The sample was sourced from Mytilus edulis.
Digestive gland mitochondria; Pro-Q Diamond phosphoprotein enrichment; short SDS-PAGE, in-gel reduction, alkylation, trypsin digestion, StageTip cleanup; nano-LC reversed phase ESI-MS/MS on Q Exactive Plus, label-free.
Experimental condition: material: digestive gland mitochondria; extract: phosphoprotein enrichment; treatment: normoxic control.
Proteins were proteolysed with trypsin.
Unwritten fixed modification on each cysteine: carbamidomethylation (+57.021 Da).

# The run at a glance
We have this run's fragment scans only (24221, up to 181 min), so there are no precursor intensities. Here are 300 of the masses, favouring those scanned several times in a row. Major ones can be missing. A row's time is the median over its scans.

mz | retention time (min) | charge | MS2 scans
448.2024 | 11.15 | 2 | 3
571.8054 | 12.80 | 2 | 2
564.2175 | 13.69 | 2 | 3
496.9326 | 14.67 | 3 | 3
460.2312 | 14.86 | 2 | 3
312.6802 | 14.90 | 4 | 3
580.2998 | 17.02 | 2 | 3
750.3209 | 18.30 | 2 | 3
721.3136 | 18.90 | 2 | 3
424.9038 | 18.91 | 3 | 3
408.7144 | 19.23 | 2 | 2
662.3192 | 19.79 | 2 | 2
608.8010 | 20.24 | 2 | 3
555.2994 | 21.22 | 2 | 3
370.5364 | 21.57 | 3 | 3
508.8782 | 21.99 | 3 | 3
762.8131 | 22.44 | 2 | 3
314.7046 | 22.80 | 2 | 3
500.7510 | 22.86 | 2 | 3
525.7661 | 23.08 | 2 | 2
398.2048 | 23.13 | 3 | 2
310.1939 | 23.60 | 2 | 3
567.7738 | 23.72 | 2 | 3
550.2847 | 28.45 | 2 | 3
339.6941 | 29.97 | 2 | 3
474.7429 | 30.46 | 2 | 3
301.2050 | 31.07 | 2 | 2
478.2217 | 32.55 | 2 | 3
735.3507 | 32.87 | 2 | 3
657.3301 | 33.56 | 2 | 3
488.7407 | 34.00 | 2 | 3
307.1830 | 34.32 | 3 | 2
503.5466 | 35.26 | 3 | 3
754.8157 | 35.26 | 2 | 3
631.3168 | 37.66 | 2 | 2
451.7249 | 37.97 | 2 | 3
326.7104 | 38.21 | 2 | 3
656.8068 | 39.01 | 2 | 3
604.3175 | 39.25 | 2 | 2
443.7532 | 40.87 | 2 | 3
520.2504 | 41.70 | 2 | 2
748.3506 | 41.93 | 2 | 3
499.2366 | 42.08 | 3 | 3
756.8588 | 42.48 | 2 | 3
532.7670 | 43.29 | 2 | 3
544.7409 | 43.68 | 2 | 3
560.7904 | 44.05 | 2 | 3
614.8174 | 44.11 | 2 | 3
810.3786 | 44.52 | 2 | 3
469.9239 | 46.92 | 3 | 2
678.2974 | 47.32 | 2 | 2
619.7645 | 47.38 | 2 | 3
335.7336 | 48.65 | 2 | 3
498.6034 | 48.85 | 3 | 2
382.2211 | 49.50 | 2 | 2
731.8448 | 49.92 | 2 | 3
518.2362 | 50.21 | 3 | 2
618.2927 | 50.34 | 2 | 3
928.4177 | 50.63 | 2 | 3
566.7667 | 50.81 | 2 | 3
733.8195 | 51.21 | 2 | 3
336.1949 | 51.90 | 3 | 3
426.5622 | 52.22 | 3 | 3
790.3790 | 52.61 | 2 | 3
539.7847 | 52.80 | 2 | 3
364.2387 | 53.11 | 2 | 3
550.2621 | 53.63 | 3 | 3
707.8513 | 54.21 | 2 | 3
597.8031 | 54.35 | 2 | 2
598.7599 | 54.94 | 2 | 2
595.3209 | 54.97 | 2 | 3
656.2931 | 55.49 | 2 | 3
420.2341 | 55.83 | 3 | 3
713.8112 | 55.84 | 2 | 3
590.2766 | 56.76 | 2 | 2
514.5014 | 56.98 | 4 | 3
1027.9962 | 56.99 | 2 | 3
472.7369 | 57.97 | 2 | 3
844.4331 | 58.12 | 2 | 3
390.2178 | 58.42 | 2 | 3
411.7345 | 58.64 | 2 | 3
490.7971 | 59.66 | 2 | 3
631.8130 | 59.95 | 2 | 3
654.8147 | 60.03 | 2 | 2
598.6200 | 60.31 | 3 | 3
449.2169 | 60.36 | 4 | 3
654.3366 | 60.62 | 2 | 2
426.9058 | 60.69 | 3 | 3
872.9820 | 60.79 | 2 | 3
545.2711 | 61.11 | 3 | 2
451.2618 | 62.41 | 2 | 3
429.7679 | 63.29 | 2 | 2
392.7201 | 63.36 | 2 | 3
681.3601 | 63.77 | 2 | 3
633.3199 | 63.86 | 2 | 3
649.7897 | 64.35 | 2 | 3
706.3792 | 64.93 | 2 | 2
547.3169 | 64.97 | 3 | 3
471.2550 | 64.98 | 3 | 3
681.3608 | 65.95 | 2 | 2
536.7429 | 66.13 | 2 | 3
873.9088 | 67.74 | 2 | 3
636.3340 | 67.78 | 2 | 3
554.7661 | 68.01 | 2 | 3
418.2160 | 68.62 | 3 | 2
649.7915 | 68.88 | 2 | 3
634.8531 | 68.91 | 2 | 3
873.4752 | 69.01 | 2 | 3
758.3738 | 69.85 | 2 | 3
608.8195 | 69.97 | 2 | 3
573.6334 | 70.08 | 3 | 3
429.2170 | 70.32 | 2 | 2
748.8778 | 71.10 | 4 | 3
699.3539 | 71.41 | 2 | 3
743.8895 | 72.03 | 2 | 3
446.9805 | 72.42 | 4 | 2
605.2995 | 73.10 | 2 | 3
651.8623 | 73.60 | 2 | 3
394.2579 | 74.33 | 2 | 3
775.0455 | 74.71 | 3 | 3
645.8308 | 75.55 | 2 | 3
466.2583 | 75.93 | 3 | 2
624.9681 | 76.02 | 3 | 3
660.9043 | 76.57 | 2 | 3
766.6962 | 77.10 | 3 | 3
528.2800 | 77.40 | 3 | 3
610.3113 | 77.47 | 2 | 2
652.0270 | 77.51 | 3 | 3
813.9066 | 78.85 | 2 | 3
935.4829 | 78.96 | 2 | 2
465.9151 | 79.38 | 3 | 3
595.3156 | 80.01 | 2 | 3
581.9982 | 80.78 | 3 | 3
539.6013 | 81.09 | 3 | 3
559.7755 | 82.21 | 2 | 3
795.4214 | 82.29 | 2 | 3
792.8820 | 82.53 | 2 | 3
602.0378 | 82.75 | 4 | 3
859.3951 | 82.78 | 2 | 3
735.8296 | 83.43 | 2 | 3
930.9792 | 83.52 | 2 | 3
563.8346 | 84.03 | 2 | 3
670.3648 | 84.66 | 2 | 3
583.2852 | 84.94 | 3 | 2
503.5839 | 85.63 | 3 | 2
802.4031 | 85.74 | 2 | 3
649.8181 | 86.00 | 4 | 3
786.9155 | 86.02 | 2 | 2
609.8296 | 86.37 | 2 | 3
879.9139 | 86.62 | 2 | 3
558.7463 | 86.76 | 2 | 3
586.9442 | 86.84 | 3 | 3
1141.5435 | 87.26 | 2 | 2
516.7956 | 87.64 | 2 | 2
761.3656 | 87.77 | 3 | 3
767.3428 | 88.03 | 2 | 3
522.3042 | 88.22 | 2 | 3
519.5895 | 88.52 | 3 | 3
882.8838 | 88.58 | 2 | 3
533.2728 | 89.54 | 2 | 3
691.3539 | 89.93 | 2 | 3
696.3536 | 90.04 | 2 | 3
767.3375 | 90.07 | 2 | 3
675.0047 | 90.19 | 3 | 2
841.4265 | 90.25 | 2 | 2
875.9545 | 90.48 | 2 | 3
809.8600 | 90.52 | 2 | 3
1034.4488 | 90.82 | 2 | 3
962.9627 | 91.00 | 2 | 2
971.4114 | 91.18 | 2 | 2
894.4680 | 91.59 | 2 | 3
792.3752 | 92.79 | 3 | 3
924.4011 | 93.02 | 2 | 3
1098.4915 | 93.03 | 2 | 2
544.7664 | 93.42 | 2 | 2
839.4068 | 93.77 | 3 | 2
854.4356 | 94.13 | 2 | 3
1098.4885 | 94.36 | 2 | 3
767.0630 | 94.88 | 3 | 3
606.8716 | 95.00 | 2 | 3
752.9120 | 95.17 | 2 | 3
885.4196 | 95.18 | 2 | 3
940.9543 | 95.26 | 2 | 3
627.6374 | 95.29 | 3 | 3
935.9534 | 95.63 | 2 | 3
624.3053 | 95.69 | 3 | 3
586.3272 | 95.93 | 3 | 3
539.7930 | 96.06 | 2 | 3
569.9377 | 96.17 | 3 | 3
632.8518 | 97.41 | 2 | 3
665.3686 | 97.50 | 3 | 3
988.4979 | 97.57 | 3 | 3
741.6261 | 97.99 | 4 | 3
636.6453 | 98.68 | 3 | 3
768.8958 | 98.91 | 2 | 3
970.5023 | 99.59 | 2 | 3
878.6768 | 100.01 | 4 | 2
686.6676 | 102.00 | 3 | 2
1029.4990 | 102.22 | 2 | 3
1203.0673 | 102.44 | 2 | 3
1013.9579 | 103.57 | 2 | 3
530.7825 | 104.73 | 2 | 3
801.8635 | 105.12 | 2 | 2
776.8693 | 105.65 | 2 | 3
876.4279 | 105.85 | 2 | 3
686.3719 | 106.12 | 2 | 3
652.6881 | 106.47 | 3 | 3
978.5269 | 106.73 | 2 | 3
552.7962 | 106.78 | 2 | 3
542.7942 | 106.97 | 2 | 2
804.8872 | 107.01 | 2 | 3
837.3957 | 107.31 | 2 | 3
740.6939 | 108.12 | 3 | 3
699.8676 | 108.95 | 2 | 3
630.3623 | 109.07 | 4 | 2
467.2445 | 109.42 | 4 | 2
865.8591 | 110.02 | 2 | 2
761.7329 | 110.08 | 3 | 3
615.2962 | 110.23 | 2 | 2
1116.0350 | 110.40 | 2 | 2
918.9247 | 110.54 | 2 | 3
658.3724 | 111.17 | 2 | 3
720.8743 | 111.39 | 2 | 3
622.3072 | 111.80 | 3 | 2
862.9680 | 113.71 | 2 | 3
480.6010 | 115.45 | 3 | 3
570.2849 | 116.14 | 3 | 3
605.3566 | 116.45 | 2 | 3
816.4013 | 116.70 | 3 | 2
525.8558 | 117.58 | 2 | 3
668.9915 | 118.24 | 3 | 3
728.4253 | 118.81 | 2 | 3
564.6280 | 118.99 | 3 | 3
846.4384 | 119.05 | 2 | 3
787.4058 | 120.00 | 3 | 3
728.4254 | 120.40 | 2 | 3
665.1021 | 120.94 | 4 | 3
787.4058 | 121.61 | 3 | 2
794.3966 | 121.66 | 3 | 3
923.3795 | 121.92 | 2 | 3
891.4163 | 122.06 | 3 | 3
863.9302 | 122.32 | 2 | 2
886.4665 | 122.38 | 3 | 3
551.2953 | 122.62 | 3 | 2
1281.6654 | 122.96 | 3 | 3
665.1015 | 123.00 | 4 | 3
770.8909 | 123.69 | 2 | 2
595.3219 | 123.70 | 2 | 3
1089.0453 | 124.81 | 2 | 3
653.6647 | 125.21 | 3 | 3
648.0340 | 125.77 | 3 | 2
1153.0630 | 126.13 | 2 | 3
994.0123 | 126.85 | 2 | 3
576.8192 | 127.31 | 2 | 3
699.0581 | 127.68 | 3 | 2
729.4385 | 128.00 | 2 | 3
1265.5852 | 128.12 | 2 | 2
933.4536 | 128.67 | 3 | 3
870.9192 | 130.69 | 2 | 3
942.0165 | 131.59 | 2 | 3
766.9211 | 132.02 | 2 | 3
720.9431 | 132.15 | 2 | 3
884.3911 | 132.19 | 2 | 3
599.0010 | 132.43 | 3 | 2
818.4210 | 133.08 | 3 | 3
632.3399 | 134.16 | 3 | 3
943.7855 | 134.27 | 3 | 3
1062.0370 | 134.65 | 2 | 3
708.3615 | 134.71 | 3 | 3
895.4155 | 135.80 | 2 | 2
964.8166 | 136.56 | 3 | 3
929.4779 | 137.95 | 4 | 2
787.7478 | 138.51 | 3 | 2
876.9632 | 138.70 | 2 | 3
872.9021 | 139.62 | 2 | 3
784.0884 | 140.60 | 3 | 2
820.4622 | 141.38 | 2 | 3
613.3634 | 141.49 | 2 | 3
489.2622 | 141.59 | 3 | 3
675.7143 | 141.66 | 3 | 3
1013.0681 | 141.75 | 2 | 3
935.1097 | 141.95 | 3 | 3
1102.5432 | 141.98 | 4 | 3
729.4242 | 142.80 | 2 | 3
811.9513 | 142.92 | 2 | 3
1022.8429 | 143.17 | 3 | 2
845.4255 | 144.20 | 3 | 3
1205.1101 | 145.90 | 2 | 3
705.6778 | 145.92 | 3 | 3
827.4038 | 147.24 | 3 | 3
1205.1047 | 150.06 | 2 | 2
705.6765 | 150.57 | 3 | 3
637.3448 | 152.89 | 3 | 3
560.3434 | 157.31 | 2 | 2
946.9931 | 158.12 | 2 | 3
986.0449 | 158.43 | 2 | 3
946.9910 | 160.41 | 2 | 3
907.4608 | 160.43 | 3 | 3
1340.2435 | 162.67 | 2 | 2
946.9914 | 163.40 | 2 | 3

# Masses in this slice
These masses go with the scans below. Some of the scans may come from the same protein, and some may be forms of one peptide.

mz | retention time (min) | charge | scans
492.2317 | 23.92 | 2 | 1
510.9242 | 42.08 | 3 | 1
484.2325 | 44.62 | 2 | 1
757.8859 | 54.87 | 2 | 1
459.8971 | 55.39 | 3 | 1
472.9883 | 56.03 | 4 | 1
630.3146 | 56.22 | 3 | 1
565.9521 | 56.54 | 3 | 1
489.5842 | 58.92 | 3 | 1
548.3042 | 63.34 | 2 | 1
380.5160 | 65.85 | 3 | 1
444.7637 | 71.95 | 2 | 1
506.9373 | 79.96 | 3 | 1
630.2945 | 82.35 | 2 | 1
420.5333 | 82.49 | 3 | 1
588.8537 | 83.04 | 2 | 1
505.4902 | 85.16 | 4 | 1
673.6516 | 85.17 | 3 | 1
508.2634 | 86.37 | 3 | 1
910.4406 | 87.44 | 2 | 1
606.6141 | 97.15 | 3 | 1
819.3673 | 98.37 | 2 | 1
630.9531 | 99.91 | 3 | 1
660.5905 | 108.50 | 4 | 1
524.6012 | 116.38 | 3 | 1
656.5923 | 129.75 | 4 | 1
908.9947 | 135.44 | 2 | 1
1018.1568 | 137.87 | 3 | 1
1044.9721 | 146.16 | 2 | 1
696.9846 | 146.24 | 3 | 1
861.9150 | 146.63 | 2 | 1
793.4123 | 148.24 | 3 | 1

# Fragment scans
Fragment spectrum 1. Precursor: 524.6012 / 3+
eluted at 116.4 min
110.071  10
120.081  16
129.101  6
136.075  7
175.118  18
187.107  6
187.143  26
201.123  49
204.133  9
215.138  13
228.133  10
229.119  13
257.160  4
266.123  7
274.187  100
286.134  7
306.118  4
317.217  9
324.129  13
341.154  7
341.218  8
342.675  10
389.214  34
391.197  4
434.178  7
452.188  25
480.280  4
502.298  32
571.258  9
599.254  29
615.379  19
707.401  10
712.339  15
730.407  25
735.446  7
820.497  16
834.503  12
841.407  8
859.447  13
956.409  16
Fragment matches: 110.071 (immonium H), 120.081 (immonium F), 175.118 (y1), 201.123 (int. DL-28), 229.119 (int. DL), 257.160 (y2-17), 266.123 (int. HQ), 274.187 (y2), 306.118 (b3-18), 324.129 (b3), 389.214 (y3), 434.178 (b4-18), 452.188 (b4), 502.298 (y4), 571.258 (a5), 599.254 (b5), 615.379 (y5), 712.339 (b6), 730.407 (y6), 859.447 (y7), 956.409 (b8)
Shortlist:
1. ADHQFLEDLIDVR at M+1 (99%)

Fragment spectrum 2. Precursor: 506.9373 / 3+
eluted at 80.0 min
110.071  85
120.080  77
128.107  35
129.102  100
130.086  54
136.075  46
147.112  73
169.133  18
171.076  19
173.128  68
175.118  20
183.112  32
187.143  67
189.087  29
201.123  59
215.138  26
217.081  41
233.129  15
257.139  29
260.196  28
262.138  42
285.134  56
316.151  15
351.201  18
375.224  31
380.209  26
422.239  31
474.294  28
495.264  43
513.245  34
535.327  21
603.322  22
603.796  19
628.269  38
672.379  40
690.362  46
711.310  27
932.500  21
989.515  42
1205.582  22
Fragment matches: 110.071 (immonium H), 120.080 (immonium F), 129.102 (y1-18), 130.086 (y1-17), 136.075 (immonium Y), 147.112 (y1), 173.128 (a2), 183.112 (b2-18), 187.143 (int. TL-28), 189.087 (int. SE-28), 201.123 (b2), 215.138 (int. TL), 217.081 (int. SE), 351.201 (y3), 422.239 (y4), 495.264 (y9^2), 535.327 (y5), 672.379 (y6), 932.500 (y8), 989.515 (y9), 1205.582 (y11)
Shortlist:
1. VTLSEGPYHIAGFK (99%)

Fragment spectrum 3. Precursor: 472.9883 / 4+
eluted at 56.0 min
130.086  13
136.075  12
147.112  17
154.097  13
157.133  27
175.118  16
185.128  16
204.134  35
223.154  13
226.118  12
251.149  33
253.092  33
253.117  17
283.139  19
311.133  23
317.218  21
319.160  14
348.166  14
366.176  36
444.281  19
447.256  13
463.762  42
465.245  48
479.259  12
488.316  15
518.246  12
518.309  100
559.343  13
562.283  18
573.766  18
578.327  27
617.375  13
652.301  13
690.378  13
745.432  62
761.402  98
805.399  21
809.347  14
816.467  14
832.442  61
Fragment matches: 130.086 (y1-17), 147.112 (y1), 204.134 (y2), 319.160 (y3), 366.176 (int. LHD), 447.256 (y4), 465.245 (b4), 479.259 (int. LHDL), 518.246 (y9^2), 562.283 (y5), 573.766 (y10-18^2), 578.327 (b5), 690.378 (y6), 805.399 (y7)
Shortlist:
1. VLHDLFETEDKDKDGK (99%)
Probably mixed in: QAGAVPFVR [z=2] - 175.118 (y1), 518.309 (y4), 617.375 (y5), 745.432 (y7), 816.467 (y8)

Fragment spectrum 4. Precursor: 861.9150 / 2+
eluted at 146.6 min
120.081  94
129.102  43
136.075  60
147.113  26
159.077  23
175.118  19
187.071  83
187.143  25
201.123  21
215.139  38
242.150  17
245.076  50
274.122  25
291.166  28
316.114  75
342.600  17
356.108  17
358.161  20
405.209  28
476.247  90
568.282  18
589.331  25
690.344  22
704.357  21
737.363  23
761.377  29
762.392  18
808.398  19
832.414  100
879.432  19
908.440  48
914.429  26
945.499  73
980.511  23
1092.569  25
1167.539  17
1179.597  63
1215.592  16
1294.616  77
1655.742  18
Fragment matches: 120.081 (immonium F), 129.102 (y1-18), 147.113 (y1), 159.077 (a2), 187.071 (b2), 245.076 (int. DE), 291.166 (y3), 316.114 (b3), 358.161 (int. DEL), 405.209 (y4), 476.247 (y5), 589.331 (y6), 704.357 (y13^2), 832.414 (y8), 945.499 (y9), 1092.569 (y10), 1179.597 (y11), 1294.616 (y12)
Shortlist:
1. ADELDSFINEIANSGK (99%)

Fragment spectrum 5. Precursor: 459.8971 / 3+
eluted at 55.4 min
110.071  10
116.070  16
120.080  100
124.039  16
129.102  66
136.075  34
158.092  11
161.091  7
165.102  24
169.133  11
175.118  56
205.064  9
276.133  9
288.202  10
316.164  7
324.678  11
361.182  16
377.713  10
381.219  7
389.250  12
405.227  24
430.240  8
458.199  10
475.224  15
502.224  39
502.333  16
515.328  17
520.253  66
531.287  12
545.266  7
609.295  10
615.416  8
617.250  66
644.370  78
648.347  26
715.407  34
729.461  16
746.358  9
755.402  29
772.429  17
Fragment matches: 158.092 (y1-17), 175.118 (y1), 316.164 (y5-17^2), 324.678 (y5^2), 381.219 (y6^2), 405.227 (y3), 502.224 (b4), 520.253 (y4), 617.250 (b5), 648.347 (y5)
Shortlist:
1. DTREDIKDMVR (99%)

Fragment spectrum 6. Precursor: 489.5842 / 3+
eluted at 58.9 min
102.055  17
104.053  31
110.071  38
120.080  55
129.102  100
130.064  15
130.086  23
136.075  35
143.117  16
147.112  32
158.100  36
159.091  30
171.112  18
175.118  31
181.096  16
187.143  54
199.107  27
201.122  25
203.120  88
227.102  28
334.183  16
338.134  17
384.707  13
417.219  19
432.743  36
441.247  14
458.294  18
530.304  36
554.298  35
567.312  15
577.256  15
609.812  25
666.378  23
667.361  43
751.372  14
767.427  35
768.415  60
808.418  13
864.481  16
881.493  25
Fragment matches: 102.055 (immonium E), 104.053 (immonium M), 110.071 (immonium H), 175.118 (y1), 199.107 (int. EP-28), 203.120 (a2), 227.102 (int. EP), 334.183 (y5^2), 384.707 (y6^2), 417.219 (y3), 432.743 (y7-17^2), 441.247 (y7^2), 530.304 (y4), 554.298 (y9^2), 609.812 (y10-18^2), 667.361 (y5), 751.372 (y6-17), 768.415 (y6), 881.493 (y7)
Shortlist:
1. MVEPELTHLNQR (99%)

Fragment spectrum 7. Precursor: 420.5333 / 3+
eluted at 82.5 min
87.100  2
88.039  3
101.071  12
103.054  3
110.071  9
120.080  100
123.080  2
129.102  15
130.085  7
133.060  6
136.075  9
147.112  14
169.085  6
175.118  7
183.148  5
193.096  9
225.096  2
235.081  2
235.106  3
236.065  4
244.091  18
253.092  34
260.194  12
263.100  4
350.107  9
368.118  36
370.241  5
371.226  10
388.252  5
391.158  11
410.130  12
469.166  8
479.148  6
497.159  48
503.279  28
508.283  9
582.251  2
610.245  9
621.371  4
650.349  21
Fragment matches: 88.039 (a1), 101.071 (immonium Q), 110.071 (immonium H), 120.080 (immonium F), 129.102 (y1-18), 130.085 (y1-17), 147.112 (y1), 225.096 (a2), 235.081 (b2-18), 235.106 (int. FD-28), 244.091 (int. DQ), 253.092 (b2), 260.194 (y2), 263.100 (int. FD), 350.107 (b3-18), 368.118 (b3), 370.241 (y3-18), 371.226 (y3-17), 388.252 (y3), 391.158 (int. FDQ), 469.166 (a4), 479.148 (b4-18), 497.159 (b4), 503.279 (y4), 582.251 (a5), 610.245 (b5), 650.349 (y5)
Shortlist:
1. DHDEIFDQLK (99%)

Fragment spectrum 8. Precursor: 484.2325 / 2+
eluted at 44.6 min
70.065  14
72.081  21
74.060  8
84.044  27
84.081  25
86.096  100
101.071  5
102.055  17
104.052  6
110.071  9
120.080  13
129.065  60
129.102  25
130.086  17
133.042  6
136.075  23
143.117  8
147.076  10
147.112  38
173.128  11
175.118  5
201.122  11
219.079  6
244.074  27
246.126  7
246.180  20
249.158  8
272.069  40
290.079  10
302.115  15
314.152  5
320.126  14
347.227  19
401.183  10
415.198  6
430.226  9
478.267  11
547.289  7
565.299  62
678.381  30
Fragment matches: 72.081 (immonium V), 74.060 (immonium T), 84.044 (immonium E-18), 84.081 (immonium K-17), 86.096 (immonium L/I), 102.055 (a1), 104.052 (immonium M), 129.102 (y1-18), 130.086 (y1-17), 133.042 (immonium C(cam)), 147.112 (y1), 173.128 (int. IS-28), 201.122 (int. IS), 219.079 (int. SM), 246.180 (y2), 272.069 (b2-18), 290.079 (b2), 302.115 (int. SMT-18), 320.126 (int. SMT), 347.227 (y3), 478.267 (y4), 547.289 (y5-18), 565.299 (y5), 678.381 (y6)
Shortlist:
1. ECISMTVK (99%)

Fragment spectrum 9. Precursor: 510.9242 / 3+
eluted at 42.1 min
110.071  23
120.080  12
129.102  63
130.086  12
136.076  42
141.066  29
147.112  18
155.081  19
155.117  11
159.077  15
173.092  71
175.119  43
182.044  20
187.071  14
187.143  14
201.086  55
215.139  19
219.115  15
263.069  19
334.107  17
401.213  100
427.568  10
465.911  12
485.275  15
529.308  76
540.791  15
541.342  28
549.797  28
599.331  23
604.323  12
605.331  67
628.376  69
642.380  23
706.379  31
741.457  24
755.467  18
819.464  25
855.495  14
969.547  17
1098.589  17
Fragment matches: 159.077 (a2), 175.119 (y1), 187.071 (b2), 263.069 (int. DM[Oxidation]), 334.107 (b3), 401.213 (y3), 485.275 (y8^2), 529.308 (y4), 540.791 (y9-18^2), 549.797 (y9^2), 599.331 (y10^2), 628.376 (y5), 741.457 (y6), 855.495 (y7), 969.547 (y8), 1098.589 (y9)
Shortlist:
1. ADM[Oxidation]VENNLVKPER (99%)

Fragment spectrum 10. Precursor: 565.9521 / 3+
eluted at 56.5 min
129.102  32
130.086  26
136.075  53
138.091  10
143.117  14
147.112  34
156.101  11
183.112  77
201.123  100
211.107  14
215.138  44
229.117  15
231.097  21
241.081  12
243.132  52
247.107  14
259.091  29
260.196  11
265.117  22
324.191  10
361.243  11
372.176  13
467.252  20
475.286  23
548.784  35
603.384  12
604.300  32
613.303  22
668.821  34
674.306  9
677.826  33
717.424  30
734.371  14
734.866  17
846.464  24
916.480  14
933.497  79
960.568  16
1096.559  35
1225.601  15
Fragment matches: 129.102 (y1-18), 130.086 (y1-17), 136.075 (immonium Y), 147.112 (y1), 201.123 (a2), 211.107 (b2-18), 215.138 (int. TL), 229.117 (b2), 231.097 (int. EE-28), 241.081 (int. EE-18), 243.132 (int. LE), 259.091 (int. EE), 260.196 (y2), 324.191 (b3-18), 361.243 (y3), 372.176 (int. LEE), 467.252 (y8^2), 475.286 (y4), 548.784 (y9^2), 603.384 (y5), 604.300 (y10-18^2), 613.303 (y10^2), 668.821 (y11-18^2), 677.826 (y11^2), 717.424 (y6), 734.371 (y12^2), 734.866 (y12^2 isotope), 846.464 (y7), 933.497 (y8), 1096.559 (y9), 1225.601 (y10)
Shortlist:
1. EVLEEYSENKNTLK (99%)

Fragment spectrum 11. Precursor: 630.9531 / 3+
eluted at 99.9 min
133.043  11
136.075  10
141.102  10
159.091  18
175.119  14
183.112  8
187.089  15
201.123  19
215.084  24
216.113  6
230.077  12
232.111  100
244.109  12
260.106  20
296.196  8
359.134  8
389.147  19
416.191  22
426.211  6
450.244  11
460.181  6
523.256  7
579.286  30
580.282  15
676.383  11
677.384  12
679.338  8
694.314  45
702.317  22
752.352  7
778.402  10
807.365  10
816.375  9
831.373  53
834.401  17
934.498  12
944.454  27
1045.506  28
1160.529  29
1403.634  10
Fragment matches: 133.043 (a1), 159.091 (immonium W), 175.119 (y1), 216.113 (int. GW-28), 232.111 (a2), 244.109 (int. GW), 260.106 (b2), 359.134 (int. GWD), 389.147 (b3), 416.191 (y6^2), 450.244 (y3), 460.181 (int. GWDT), 523.256 (y8^2), 579.286 (y4), 694.314 (y5), 702.317 (y11^2), 807.365 (y13-18^2), 816.375 (y13^2), 831.373 (y6), 944.454 (y7), 1045.506 (y8), 1160.529 (y9), 1403.634 (y11)
Shortlist:
1. CVEVGWDTLHDEFQR (99%)

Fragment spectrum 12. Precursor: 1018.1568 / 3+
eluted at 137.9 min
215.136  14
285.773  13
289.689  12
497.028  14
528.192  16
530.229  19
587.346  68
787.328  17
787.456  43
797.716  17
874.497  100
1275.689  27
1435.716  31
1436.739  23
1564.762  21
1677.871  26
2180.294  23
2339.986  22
Fragment matches: 587.346 (y5), 874.497 (y8), 1275.689 (y12), 1435.716 (y13), 1564.762 (y14)
Shortlist:
1. TNPSEQNFQSEILECSNSLSTVGELIR (90%)

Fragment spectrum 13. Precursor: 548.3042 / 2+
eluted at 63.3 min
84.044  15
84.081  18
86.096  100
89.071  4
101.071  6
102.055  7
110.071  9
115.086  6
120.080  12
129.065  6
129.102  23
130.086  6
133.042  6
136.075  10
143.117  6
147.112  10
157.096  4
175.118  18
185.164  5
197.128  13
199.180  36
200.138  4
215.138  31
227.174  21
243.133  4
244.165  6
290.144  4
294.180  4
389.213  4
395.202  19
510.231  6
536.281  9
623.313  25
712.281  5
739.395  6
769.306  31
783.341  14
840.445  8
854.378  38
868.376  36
Fragment matches: 84.081 (immonium K-17), 86.096 (immonium L/I), 115.086 (a2), 120.080 (immonium F), 129.102 (y1-18), 130.086 (y1-17), 147.112 (y1), 294.180 (y2), 739.395 (y7), 840.445 (y8)
Shortlist:
1. AALTTSSGIFK (90%)
Probably mixed in: LLVGSDDYGR [z=2] - 175.118 (y1), 227.174 (b2), 395.202 (y3), 510.231 (y4), 769.306 (y7), 868.376 (y8)

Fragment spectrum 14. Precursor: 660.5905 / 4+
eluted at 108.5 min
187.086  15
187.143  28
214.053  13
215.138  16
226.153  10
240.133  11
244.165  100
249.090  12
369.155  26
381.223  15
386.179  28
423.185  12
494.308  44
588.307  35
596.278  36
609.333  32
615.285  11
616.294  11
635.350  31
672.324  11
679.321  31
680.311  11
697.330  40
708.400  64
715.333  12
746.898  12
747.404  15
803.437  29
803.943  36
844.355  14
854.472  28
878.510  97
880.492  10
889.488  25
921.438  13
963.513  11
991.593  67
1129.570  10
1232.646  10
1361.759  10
Fragment matches: 187.143 (int. TL-28), 215.138 (int. TL), 226.153 (y2-18), 244.165 (y2), 249.090 (int. TM[Oxidation]), 369.155 (b3-17), 381.223 (y3), 386.179 (b3), 494.308 (y4), 596.278 (b5-18), 609.333 (y5), 697.330 (b6-18), 708.400 (y6), 715.333 (b6), 746.898 (y13^2), 747.404 (y13^2 isotope), 803.437 (y14^2), 803.943 (y14^2 isotope), 844.355 (b7-18), 878.510 (y8), 880.492 (y16-18^2), 889.488 (y16^2), 991.593 (y9)
Shortlist:
1. QAWLDTM[Oxidation]ATLEDEKLGIVDLHPK (99%)

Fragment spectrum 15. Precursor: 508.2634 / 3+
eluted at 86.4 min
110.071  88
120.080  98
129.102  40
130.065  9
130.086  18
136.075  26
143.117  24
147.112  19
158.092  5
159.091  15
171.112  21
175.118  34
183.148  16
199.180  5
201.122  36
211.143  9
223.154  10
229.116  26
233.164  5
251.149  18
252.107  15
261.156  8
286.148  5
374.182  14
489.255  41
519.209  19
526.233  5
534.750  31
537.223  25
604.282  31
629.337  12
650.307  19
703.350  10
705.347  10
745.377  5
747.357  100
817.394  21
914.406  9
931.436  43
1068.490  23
Fragment matches: 110.071 (immonium H), 158.092 (y1-17), 159.091 (immonium W), 175.118 (y1), 201.122 (a2), 223.154 (int. LH-28), 229.116 (b2), 251.149 (int. LH), 252.107 (int. HN), 286.148 (y2-17), 489.255 (y3), 526.233 (y8-17^2), 534.750 (y8^2), 604.282 (y4), 703.350 (y5), 705.347 (y11^2), 817.394 (y6), 914.406 (y7-17), 931.436 (y7), 1068.490 (y8)
Shortlist:
1. IDILHNNVDWQR (99%)

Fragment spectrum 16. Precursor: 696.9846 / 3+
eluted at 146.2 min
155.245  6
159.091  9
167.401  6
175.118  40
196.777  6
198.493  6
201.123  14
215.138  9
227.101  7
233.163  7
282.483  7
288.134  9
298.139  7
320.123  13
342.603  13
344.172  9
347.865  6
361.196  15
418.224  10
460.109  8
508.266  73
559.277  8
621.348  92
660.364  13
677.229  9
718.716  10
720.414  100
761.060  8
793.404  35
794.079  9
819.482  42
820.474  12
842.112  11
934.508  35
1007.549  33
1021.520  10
Fragment matches: 159.091 (immonium W), 175.118 (y1), 344.172 (y2-17), 361.196 (y2), 508.266 (y3), 621.348 (y4), 720.414 (y5), 819.482 (y6), 934.508 (y7)
Shortlist:
1. EGFSDSGLDCSDVVLFWR (90%)

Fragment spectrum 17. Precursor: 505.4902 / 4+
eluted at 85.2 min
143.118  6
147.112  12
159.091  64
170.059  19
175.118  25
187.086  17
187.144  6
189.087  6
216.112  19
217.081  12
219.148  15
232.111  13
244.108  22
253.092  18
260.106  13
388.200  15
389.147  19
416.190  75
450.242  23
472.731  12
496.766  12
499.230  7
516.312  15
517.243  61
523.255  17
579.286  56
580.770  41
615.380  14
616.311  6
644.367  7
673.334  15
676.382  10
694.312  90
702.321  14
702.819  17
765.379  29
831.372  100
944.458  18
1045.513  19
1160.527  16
Against scan 11, the neutral mass is about 128.09 Da heavier. The peaks in common include that scan's y5, y6, y6^2, y7, y8, y8^2, y9 and y11^2. Moved by the same mass: scan 11's b2 to 388.200 (b3 here), b3 to 517.243 (b4 here).
Fragment matches: 159.091 (immonium W), 175.118 (y1), 189.087 (int. DT-28), 216.112 (int. GW-28), 217.081 (int. DT), 232.111 (int. CV-28), 244.108 (int. GW), 253.092 (int. HD), 260.106 (int. CV), 388.200 (b3), 389.147 (int. CVE), 416.190 (y6^2), 450.242 (y3), 472.731 (y7^2), 499.230 (b4-18), 517.243 (b4), 523.255 (y8^2), 579.286 (y4), 580.770 (y9^2), 616.311 (b5), 673.334 (b6), 694.312 (y5), 702.321 (y11^2), 702.819 (y11^2 isotope), 831.372 (y6), 944.458 (y7), 1045.513 (y8), 1160.527 (y9)
Shortlist:
1. KCVEVGWDTLHDEFQR (99%)

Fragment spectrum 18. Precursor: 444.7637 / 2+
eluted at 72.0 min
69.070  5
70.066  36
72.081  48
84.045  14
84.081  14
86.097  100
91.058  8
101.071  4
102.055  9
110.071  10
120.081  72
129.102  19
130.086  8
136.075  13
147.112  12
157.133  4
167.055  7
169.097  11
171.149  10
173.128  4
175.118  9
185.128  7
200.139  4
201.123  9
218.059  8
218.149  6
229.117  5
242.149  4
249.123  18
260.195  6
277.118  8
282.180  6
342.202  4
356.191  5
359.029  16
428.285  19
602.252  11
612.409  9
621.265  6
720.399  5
Fragment matches: 70.066 (immonium P), 84.045 (immonium E-18), 84.081 (immonium K-17), 86.097 (immonium L/I), 102.055 (immonium E), 120.081 (immonium F), 129.102 (y1-18), 130.086 (y1-17), 147.112 (y1), 157.133 (int. AL-28), 169.097 (int. PA), 185.128 (int. AL), 249.123 (a2), 260.195 (y2), 277.118 (b2), 282.180 (int. ALP), 428.285 (y4), 612.409 (y6)
Shortlist:
1. FEALPAIK (99%)

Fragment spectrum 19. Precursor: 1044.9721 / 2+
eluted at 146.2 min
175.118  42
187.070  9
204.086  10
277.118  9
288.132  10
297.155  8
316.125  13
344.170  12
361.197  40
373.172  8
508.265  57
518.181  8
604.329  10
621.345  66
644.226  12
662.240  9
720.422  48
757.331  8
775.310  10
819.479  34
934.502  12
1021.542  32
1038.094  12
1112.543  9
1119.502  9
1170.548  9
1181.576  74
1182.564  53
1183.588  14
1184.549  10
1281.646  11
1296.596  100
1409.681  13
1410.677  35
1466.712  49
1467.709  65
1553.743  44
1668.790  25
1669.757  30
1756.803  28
Same neutral mass as scan 16, in a different charge state and at about the same time. The peaks in common include that scan's y1, y2, y3, y4, y5, y6 and y7.
Fragment matches: 175.118 (y1), 187.070 (b2), 316.125 (b3-18), 344.170 (y2-17), 361.197 (y2), 373.172 (int. DSGL), 508.265 (y3), 518.181 (b5-18), 604.329 (y4-17), 621.345 (y4), 662.240 (b7-18), 720.422 (y5), 819.479 (y6), 934.502 (y7), 1021.542 (y8), 1181.576 (y9), 1296.596 (y10), 1409.681 (y11), 1466.712 (y12), 1467.709 (y12 isotope), 1553.743 (y13), 1668.790 (y14)
Shortlist:
1. EGFSDSGLDCSDVVLFWR (99%)

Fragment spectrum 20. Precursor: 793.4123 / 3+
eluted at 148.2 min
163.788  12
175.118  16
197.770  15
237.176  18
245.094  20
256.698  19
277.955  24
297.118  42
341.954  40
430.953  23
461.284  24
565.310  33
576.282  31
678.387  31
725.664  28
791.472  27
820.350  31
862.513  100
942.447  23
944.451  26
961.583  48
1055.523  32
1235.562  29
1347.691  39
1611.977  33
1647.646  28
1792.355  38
Fragment matches: none made
Shortlist: no peptide assigned

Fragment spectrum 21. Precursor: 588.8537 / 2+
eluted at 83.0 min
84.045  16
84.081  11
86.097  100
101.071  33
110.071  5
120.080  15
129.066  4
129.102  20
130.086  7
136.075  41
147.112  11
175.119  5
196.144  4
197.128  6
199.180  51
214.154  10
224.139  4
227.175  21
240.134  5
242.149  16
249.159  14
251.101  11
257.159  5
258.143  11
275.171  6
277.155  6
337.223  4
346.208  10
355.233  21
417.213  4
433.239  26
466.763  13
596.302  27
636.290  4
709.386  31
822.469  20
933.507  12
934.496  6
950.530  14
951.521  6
Fragment matches: 84.045 (immonium Q-17), 84.081 (immonium K-17), 86.097 (immonium L/I), 101.071 (immonium Q), 129.102 (y1-18), 130.086 (y1-17), 136.075 (immonium Y), 147.112 (y1), 199.180 (a2), 214.154 (int. LQ-28), 227.175 (b2), 242.149 (int. LQ), 249.159 (int. LY-28), 251.101 (int. YS), 257.159 (y2-18), 258.143 (y2-17), 275.171 (y2), 277.155 (int. LY), 337.223 (b3-18), 346.208 (y3), 355.233 (b3), 433.239 (y4), 466.763 (y8-18^2), 596.302 (y5), 709.386 (y6), 822.469 (y7), 933.507 (y8-17), 950.530 (y8)
Shortlist:
1. LLQILYSAQK (99%)

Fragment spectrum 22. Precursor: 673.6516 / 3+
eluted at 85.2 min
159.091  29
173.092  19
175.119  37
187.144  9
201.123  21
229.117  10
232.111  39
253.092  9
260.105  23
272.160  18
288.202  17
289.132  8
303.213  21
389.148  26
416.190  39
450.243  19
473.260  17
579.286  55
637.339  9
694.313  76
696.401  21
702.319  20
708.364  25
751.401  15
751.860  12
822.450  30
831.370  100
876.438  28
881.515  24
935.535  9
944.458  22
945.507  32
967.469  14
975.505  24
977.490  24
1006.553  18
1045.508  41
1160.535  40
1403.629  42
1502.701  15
The same neutral mass as scan 17, at another charge and at about the same time. Recurring here: scan 17's y4, y5, y6, y6^2, y7, y8, y9 and y11^2.
Fragment matches: 159.091 (immonium W), 175.119 (y1), 201.123 (int. VE-28), 229.117 (int. VE), 232.111 (int. CV-28), 253.092 (int. HD), 260.105 (int. CV), 289.132 (b2), 389.148 (int. CVE), 416.190 (y6^2), 450.243 (y3), 579.286 (y4), 694.313 (y5), 702.319 (y11^2), 751.860 (y12^2), 831.370 (y6), 944.458 (y7), 1045.508 (y8), 1160.535 (y9), 1403.629 (y11), 1502.701 (y12)
Shortlist:
1. KCVEVGWDTLHDEFQR (99%)

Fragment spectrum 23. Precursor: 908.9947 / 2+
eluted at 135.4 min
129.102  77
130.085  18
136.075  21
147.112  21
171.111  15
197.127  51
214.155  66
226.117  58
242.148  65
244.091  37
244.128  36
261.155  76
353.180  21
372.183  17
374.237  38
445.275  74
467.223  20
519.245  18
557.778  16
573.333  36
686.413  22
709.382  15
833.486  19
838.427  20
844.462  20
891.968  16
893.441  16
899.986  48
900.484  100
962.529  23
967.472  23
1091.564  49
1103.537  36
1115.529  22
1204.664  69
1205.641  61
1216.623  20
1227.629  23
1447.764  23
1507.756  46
Fragment matches: 129.102 (y1-18), 130.085 (y1-17), 147.112 (y1), 214.155 (a2), 242.148 (b2), 244.091 (int. QD), 244.128 (y2-17), 261.155 (y2), 353.180 (b3-17), 372.183 (int. QDK), 374.237 (y3), 445.275 (y4), 467.223 (b4-18), 519.245 (int. LEEF), 557.778 (b9-17^2), 573.333 (y5), 686.413 (y6), 709.382 (b6-17), 833.486 (y7), 838.427 (b7-17), 899.986 (precursor-18^2), 900.484 (precursor-17^2), 962.529 (y8), 967.472 (b8-17), 1091.564 (y9), 1204.664 (y10), 1227.629 (b10-17), 1447.764 (y12)
Shortlist:
1. QIQDKLEEFIQALNK (99%)

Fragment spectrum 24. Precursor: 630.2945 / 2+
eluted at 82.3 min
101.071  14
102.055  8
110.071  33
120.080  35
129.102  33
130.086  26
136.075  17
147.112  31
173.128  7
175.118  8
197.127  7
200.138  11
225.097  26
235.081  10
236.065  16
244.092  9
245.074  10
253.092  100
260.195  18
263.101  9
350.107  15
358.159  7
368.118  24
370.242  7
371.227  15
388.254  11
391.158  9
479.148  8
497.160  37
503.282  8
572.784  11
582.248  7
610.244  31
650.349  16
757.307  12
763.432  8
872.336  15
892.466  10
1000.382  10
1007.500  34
The same neutral mass as scan 7, at another charge and at about the same time. The peaks in common include that scan's b3, b4, b5, y1, y2, y3, y4 and y5.
Fragment matches: 101.071 (immonium Q), 102.055 (immonium E), 110.071 (immonium H), 120.080 (immonium F), 129.102 (y1-18), 130.086 (y1-17), 147.112 (y1), 225.097 (a2), 235.081 (b2-18), 244.092 (int. DQ), 245.074 (int. DE), 253.092 (b2), 260.195 (y2), 263.101 (int. FD), 350.107 (b3-18), 358.159 (int. DEI), 368.118 (b3), 370.242 (y3-18), 371.227 (y3-17), 388.254 (y3), 391.158 (int. FDQ), 479.148 (b4-18), 497.160 (b4), 503.282 (y4), 572.784 (y9^2), 582.248 (a5), 610.244 (b5), 650.349 (y5), 757.307 (b6), 763.432 (y6), 872.336 (b7), 892.466 (y7), 1000.382 (b8), 1007.500 (y8)
Shortlist:
1. DHDEIFDQLK (90%)

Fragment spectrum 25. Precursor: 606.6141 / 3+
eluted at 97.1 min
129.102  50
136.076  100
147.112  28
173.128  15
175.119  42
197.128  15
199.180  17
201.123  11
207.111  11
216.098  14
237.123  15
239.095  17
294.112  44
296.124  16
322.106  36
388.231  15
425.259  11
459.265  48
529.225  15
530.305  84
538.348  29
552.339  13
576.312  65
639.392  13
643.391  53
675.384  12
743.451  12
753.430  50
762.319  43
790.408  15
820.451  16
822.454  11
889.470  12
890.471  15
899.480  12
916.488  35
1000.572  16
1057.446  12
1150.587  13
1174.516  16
Fragment matches: 136.076 (immonium Y), 175.119 (y1), 425.259 (y3), 538.348 (y4), 639.392 (y5), 753.430 (y6), 899.480 (y7-17), 916.488 (y7), 1150.587 (y9)
Shortlist:
1. NCTYESFYNTLLHR (98%)

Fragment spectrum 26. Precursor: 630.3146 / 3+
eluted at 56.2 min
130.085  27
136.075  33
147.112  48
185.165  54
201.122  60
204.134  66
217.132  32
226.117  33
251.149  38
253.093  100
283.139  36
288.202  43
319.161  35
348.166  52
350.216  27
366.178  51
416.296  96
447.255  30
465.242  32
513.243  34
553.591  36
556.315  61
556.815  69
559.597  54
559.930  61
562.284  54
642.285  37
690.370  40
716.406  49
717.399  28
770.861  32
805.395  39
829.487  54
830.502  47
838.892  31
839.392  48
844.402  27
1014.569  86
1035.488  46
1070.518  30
Same neutral mass as scan 3, in a different charge state and at about the same time. Shared peaks include scan 3's b4, y1, y2, y3, y4, y5, y6 and y7.
Fragment matches: 130.085 (y1-17), 147.112 (y1), 185.165 (a2), 204.134 (y2), 319.161 (y3), 350.216 (b3), 366.178 (int. LHD), 447.255 (y4), 465.242 (b4), 513.243 (int. HDLF), 559.597 (y14^3), 559.930 (y14^3 isotope), 562.284 (y5), 690.370 (y6), 805.395 (y7), 838.892 (y14^2), 839.392 (y14^2 isotope), 1035.488 (y9)
Shortlist:
1. VLHDLFETEDKDKDGK (99%)
Probably mixed in: FPGQLNADLRK [z=2] - 416.296 (y3), 716.406 (y6), 829.487 (y7), 1014.569 (y9)

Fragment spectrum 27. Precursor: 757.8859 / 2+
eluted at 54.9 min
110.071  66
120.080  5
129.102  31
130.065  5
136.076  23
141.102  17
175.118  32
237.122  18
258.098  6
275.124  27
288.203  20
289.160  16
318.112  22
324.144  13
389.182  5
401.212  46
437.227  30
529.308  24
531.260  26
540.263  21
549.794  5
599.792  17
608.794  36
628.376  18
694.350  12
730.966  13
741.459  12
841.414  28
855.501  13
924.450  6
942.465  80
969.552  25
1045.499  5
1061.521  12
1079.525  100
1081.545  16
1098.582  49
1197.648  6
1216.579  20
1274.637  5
Against scan 9, the neutral mass is about 15.99 Da lighter. Recurring here: scan 9's y3, y4, y5, y6, y7, y8, y9 and y9^2. Shifted by that mass: that scan's b3 to 318.112.
Fragment matches: 175.118 (y1), 318.112 (b3), 401.212 (y3), 529.308 (y4), 549.794 (y9^2), 628.376 (y5), 741.459 (y6), 855.501 (y7), 969.552 (y8), 1098.582 (y9), 1197.648 (y10)
Shortlist:
1. ADMVENNLVKPER (99%)

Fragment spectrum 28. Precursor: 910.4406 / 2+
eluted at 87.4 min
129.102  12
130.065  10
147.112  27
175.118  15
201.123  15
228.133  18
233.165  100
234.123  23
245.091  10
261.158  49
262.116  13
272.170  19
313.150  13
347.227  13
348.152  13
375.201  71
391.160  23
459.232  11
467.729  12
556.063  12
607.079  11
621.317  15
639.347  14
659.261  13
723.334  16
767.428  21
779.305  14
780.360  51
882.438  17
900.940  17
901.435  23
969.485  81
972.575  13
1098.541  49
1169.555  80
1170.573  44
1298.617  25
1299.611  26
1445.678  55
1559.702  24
Fragment matches: 129.102 (y1-18), 147.112 (y1), 201.123 (int. SI), 228.133 (int. LN), 233.165 (a2), 234.123 (int. NF-28), 261.158 (b2), 262.116 (int. NF), 347.227 (y3), 348.152 (int. FEA), 375.201 (b3), 391.160 (int. NFE), 621.317 (y5-18), 723.334 (y12^2), 767.428 (y6), 780.360 (y13^2), 901.435 (precursor-18^2), 969.485 (y8), 1098.541 (y9), 1169.555 (y10), 1298.617 (y11), 1299.611 (y11 isotope), 1445.678 (y12), 1559.702 (y13)
Shortlist:
1. FLNFEAESDKYESIK (99%)

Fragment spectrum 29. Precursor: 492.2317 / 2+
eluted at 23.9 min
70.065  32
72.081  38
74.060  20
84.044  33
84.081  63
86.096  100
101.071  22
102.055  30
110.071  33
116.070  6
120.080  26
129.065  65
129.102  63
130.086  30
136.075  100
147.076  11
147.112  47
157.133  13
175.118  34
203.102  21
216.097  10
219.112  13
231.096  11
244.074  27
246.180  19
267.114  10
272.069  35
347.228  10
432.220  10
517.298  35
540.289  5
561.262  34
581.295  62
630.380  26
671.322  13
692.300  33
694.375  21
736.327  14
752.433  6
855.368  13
Compared with scan 8, this peptide measures about 16.00 Da heavier. Recurring here: scan 8's y1, y2 and y3. Moved by the same mass: that scan's y5 to 581.295, y6 to 694.375.
Fragment matches: 72.081 (immonium V), 74.060 (immonium T), 84.044 (immonium E-18), 84.081 (immonium K-17), 86.096 (immonium L/I), 102.055 (a1), 129.102 (y1-18), 130.086 (y1-17), 147.112 (y1), 246.180 (y2), 272.069 (b2-18), 347.228 (y3), 517.298 (y5-64), 581.295 (y5), 630.380 (y6-64), 694.375 (y6)
Shortlist:
1. ECISM[Oxidation]TVK (99%)

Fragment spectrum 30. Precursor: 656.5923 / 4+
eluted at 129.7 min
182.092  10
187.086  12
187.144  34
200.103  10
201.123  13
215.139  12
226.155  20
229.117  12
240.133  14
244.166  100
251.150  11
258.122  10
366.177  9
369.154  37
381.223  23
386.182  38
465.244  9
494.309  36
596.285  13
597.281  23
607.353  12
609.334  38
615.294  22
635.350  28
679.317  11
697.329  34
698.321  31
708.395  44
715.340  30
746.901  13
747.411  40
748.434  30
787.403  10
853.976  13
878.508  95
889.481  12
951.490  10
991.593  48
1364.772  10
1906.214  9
Compared with scan 14, the neutral mass is about 15.99 Da lighter. Shared peaks include that scan's y2, y3, y4, y5, y8, y9, y13^2 and y16^2.
Fragment matches: 182.092 (b2-18), 187.144 (int. TL-28), 200.103 (b2), 201.123 (int. LD-28), 215.139 (int. TL), 226.155 (y2-18), 229.117 (int. LD), 244.166 (y2), 251.150 (int. LH), 258.122 (int. AW), 366.177 (int. DLH), 369.154 (b3-17), 381.223 (y3), 386.182 (b3), 465.244 (int. VDLH), 494.309 (y4), 596.285 (b5-18), 609.334 (y5), 697.329 (b6-18), 715.340 (b6), 746.901 (y13^2), 853.976 (y15^2), 878.508 (y8), 889.481 (y16^2), 991.593 (y9)
Shortlist:
1. QAWLDTMATLEDEKLGIVDLHPK (99%)

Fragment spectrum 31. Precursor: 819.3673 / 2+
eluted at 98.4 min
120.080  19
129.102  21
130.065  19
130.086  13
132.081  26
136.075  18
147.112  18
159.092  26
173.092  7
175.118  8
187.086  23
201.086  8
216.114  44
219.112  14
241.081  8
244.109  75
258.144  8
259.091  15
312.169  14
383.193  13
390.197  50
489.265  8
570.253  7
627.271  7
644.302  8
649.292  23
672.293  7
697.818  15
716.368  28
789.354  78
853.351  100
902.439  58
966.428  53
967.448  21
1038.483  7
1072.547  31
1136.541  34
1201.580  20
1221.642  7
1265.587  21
Fragment matches: none made
Shortlist: unidentified

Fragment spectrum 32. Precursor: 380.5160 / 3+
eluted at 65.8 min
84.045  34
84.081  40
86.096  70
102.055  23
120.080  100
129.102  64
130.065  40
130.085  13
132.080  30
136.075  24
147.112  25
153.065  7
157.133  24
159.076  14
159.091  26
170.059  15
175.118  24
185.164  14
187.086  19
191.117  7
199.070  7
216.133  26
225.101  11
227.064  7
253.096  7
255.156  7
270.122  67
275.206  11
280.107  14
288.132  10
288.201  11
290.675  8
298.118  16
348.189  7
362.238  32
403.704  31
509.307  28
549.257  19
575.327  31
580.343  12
Fragment matches: 84.045 (immonium E-18), 84.081 (immonium K-17), 102.055 (a1), 120.080 (immonium F), 129.102 (y1-18), 130.085 (y1-17), 147.112 (y1), 159.091 (immonium W), 255.156 (y4^2), 275.206 (y2), 288.132 (a2), 290.675 (y5^2), 298.118 (b2-18), 348.189 (y6^2), 362.238 (y3), 403.704 (y7-18^2), 509.307 (y4), 580.343 (y5)
Shortlist:
1. EWEDAFSKK (99%)

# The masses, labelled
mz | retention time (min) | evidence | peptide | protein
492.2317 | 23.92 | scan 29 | ECISM[Oxidation]TVK | Dynamin-like GTPase OPA1, mitochondrial (A0A8S3TBF0)
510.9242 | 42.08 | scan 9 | ADM[Oxidation]VENNLVKPER | Dynamin-like GTPase OPA1, mitochondrial (A0A8S3TBF0)
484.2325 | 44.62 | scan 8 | ECISMTVK | Dynamin-like GTPase OPA1, mitochondrial (A0A8S3TBF0)
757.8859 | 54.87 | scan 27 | ADMVENNLVKPER | Dynamin-like GTPase OPA1, mitochondrial (A0A8S3TBF0)
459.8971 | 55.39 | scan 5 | DTREDIKDMVR | Dynamin-like GTPase OPA1, mitochondrial (A0A8S3TBF0)
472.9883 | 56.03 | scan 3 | VLHDLFETEDKDKDGK | peptidylprolyl isomerase (A0A8S3T477)
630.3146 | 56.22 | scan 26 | VLHDLFETEDKDKDGK | peptidylprolyl isomerase (A0A8S3T477)
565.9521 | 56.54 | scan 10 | EVLEEYSENKNTLK | Dynamin-like GTPase OPA1, mitochondrial (A0A8S3TBF0)
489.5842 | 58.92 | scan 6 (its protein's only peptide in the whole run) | MVEPELTHLNQR | Uncharacterized protein (A0A8S3UMH7) (rests on one peptide)
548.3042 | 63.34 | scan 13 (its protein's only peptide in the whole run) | AALTTSSGIFK | Cation-transporting ATPase (A0A8S3V981) (rests on one peptide)
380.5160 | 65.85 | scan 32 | EWEDAFSKK | Dynamin-like GTPase OPA1, mitochondrial (A0A8S3TBF0)
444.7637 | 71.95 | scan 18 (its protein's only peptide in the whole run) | FEALPAIK | glutathione transferase (A0A8S3RPS8) (rests on one peptide)
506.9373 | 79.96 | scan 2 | VTLSEGPYHIAGFK | Dynamin-like GTPase OPA1, mitochondrial (A0A8S3TBF0)
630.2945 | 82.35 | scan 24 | DHDEIFDQLK | Dynamin-like GTPase OPA1, mitochondrial (A0A8S3TBF0)
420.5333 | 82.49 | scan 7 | DHDEIFDQLK | Dynamin-like GTPase OPA1, mitochondrial (A0A8S3TBF0)
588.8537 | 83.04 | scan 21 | LLQILYSAQK | Large ribosomal subunit protein uL4m (A0A8S3VAX0)
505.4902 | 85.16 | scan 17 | KCVEVGWDTLHDEFQR | Dynamin-like GTPase OPA1, mitochondrial (A0A8S3TBF0)
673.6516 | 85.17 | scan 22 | KCVEVGWDTLHDEFQR | Dynamin-like GTPase OPA1, mitochondrial (A0A8S3TBF0)
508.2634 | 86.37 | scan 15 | IDILHNNVDWQR | Large ribosomal subunit protein uL4m (A0A8S3VAX0)
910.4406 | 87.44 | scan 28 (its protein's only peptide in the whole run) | FLNFEAESDKYESIK | Zinc finger FYVE domain-containing protein 21 (A0A8S3SX17) (rests on one peptide)
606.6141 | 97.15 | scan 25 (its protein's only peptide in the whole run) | NCTYESFYNTLLHR | Ubiquitin carboxyl-terminal hydrolase (A0A8S3S3K4) (rests on one peptide)
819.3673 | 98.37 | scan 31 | unknown | -
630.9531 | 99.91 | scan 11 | CVEVGWDTLHDEFQR | Dynamin-like GTPase OPA1, mitochondrial (A0A8S3TBF0)
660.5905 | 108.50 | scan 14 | QAWLDTM[Oxidation]ATLEDEKLGIVDLHPK | Large ribosomal subunit protein uL4m (A0A8S3VAX0)
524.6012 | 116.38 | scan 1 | ADHQFLEDLIDVR at M+1 | Large ribosomal subunit protein uL4m (A0A8S3VAX0)
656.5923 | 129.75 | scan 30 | QAWLDTMATLEDEKLGIVDLHPK | Large ribosomal subunit protein uL4m (A0A8S3VAX0)
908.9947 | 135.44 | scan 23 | QIQDKLEEFIQALNK | Dynamin-like GTPase OPA1, mitochondrial (A0A8S3TBF0)
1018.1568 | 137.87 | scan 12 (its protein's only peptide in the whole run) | TNPSEQNFQSEILECSNSLSTVGELIR | Uncharacterized protein (A0A8S3TJN8) (rests on one peptide)
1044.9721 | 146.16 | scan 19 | EGFSDSGLDCSDVVLFWR | Dynamin-like GTPase OPA1, mitochondrial (A0A8S3TBF0)
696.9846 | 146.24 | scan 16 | EGFSDSGLDCSDVVLFWR | Dynamin-like GTPase OPA1, mitochondrial (A0A8S3TBF0)
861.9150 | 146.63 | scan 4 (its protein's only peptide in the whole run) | ADELDSFINEIANSGK | TPM domain-containing protein (A0A8S3R6V8) (rests on one peptide)
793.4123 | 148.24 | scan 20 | unknown | -

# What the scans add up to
- Scans 1, 14, 15, 21 and 30: 4 peptides of Large ribosomal subunit protein uL4m (MEDL_62930, A0A8S3VAX0). These scans cover residues 72-94, 102-113, 193-205 and 267-276 of its 285 residues.
- Scans 2, 5, 7, 8, 9, 10, 11, 16, 17, 19, 22, 23, 24, 27, 29 and 32: 11 peptides of Dynamin-like GTPase OPA1, mitochondrial (MEDL_40727, A0A8S3TBF0). These scans cover residues 81-94, 132-139, 165-175, 221-233, 367-375, 420-435, 445-454, 618-635, 665-678 and 697-711 of its 713 residues.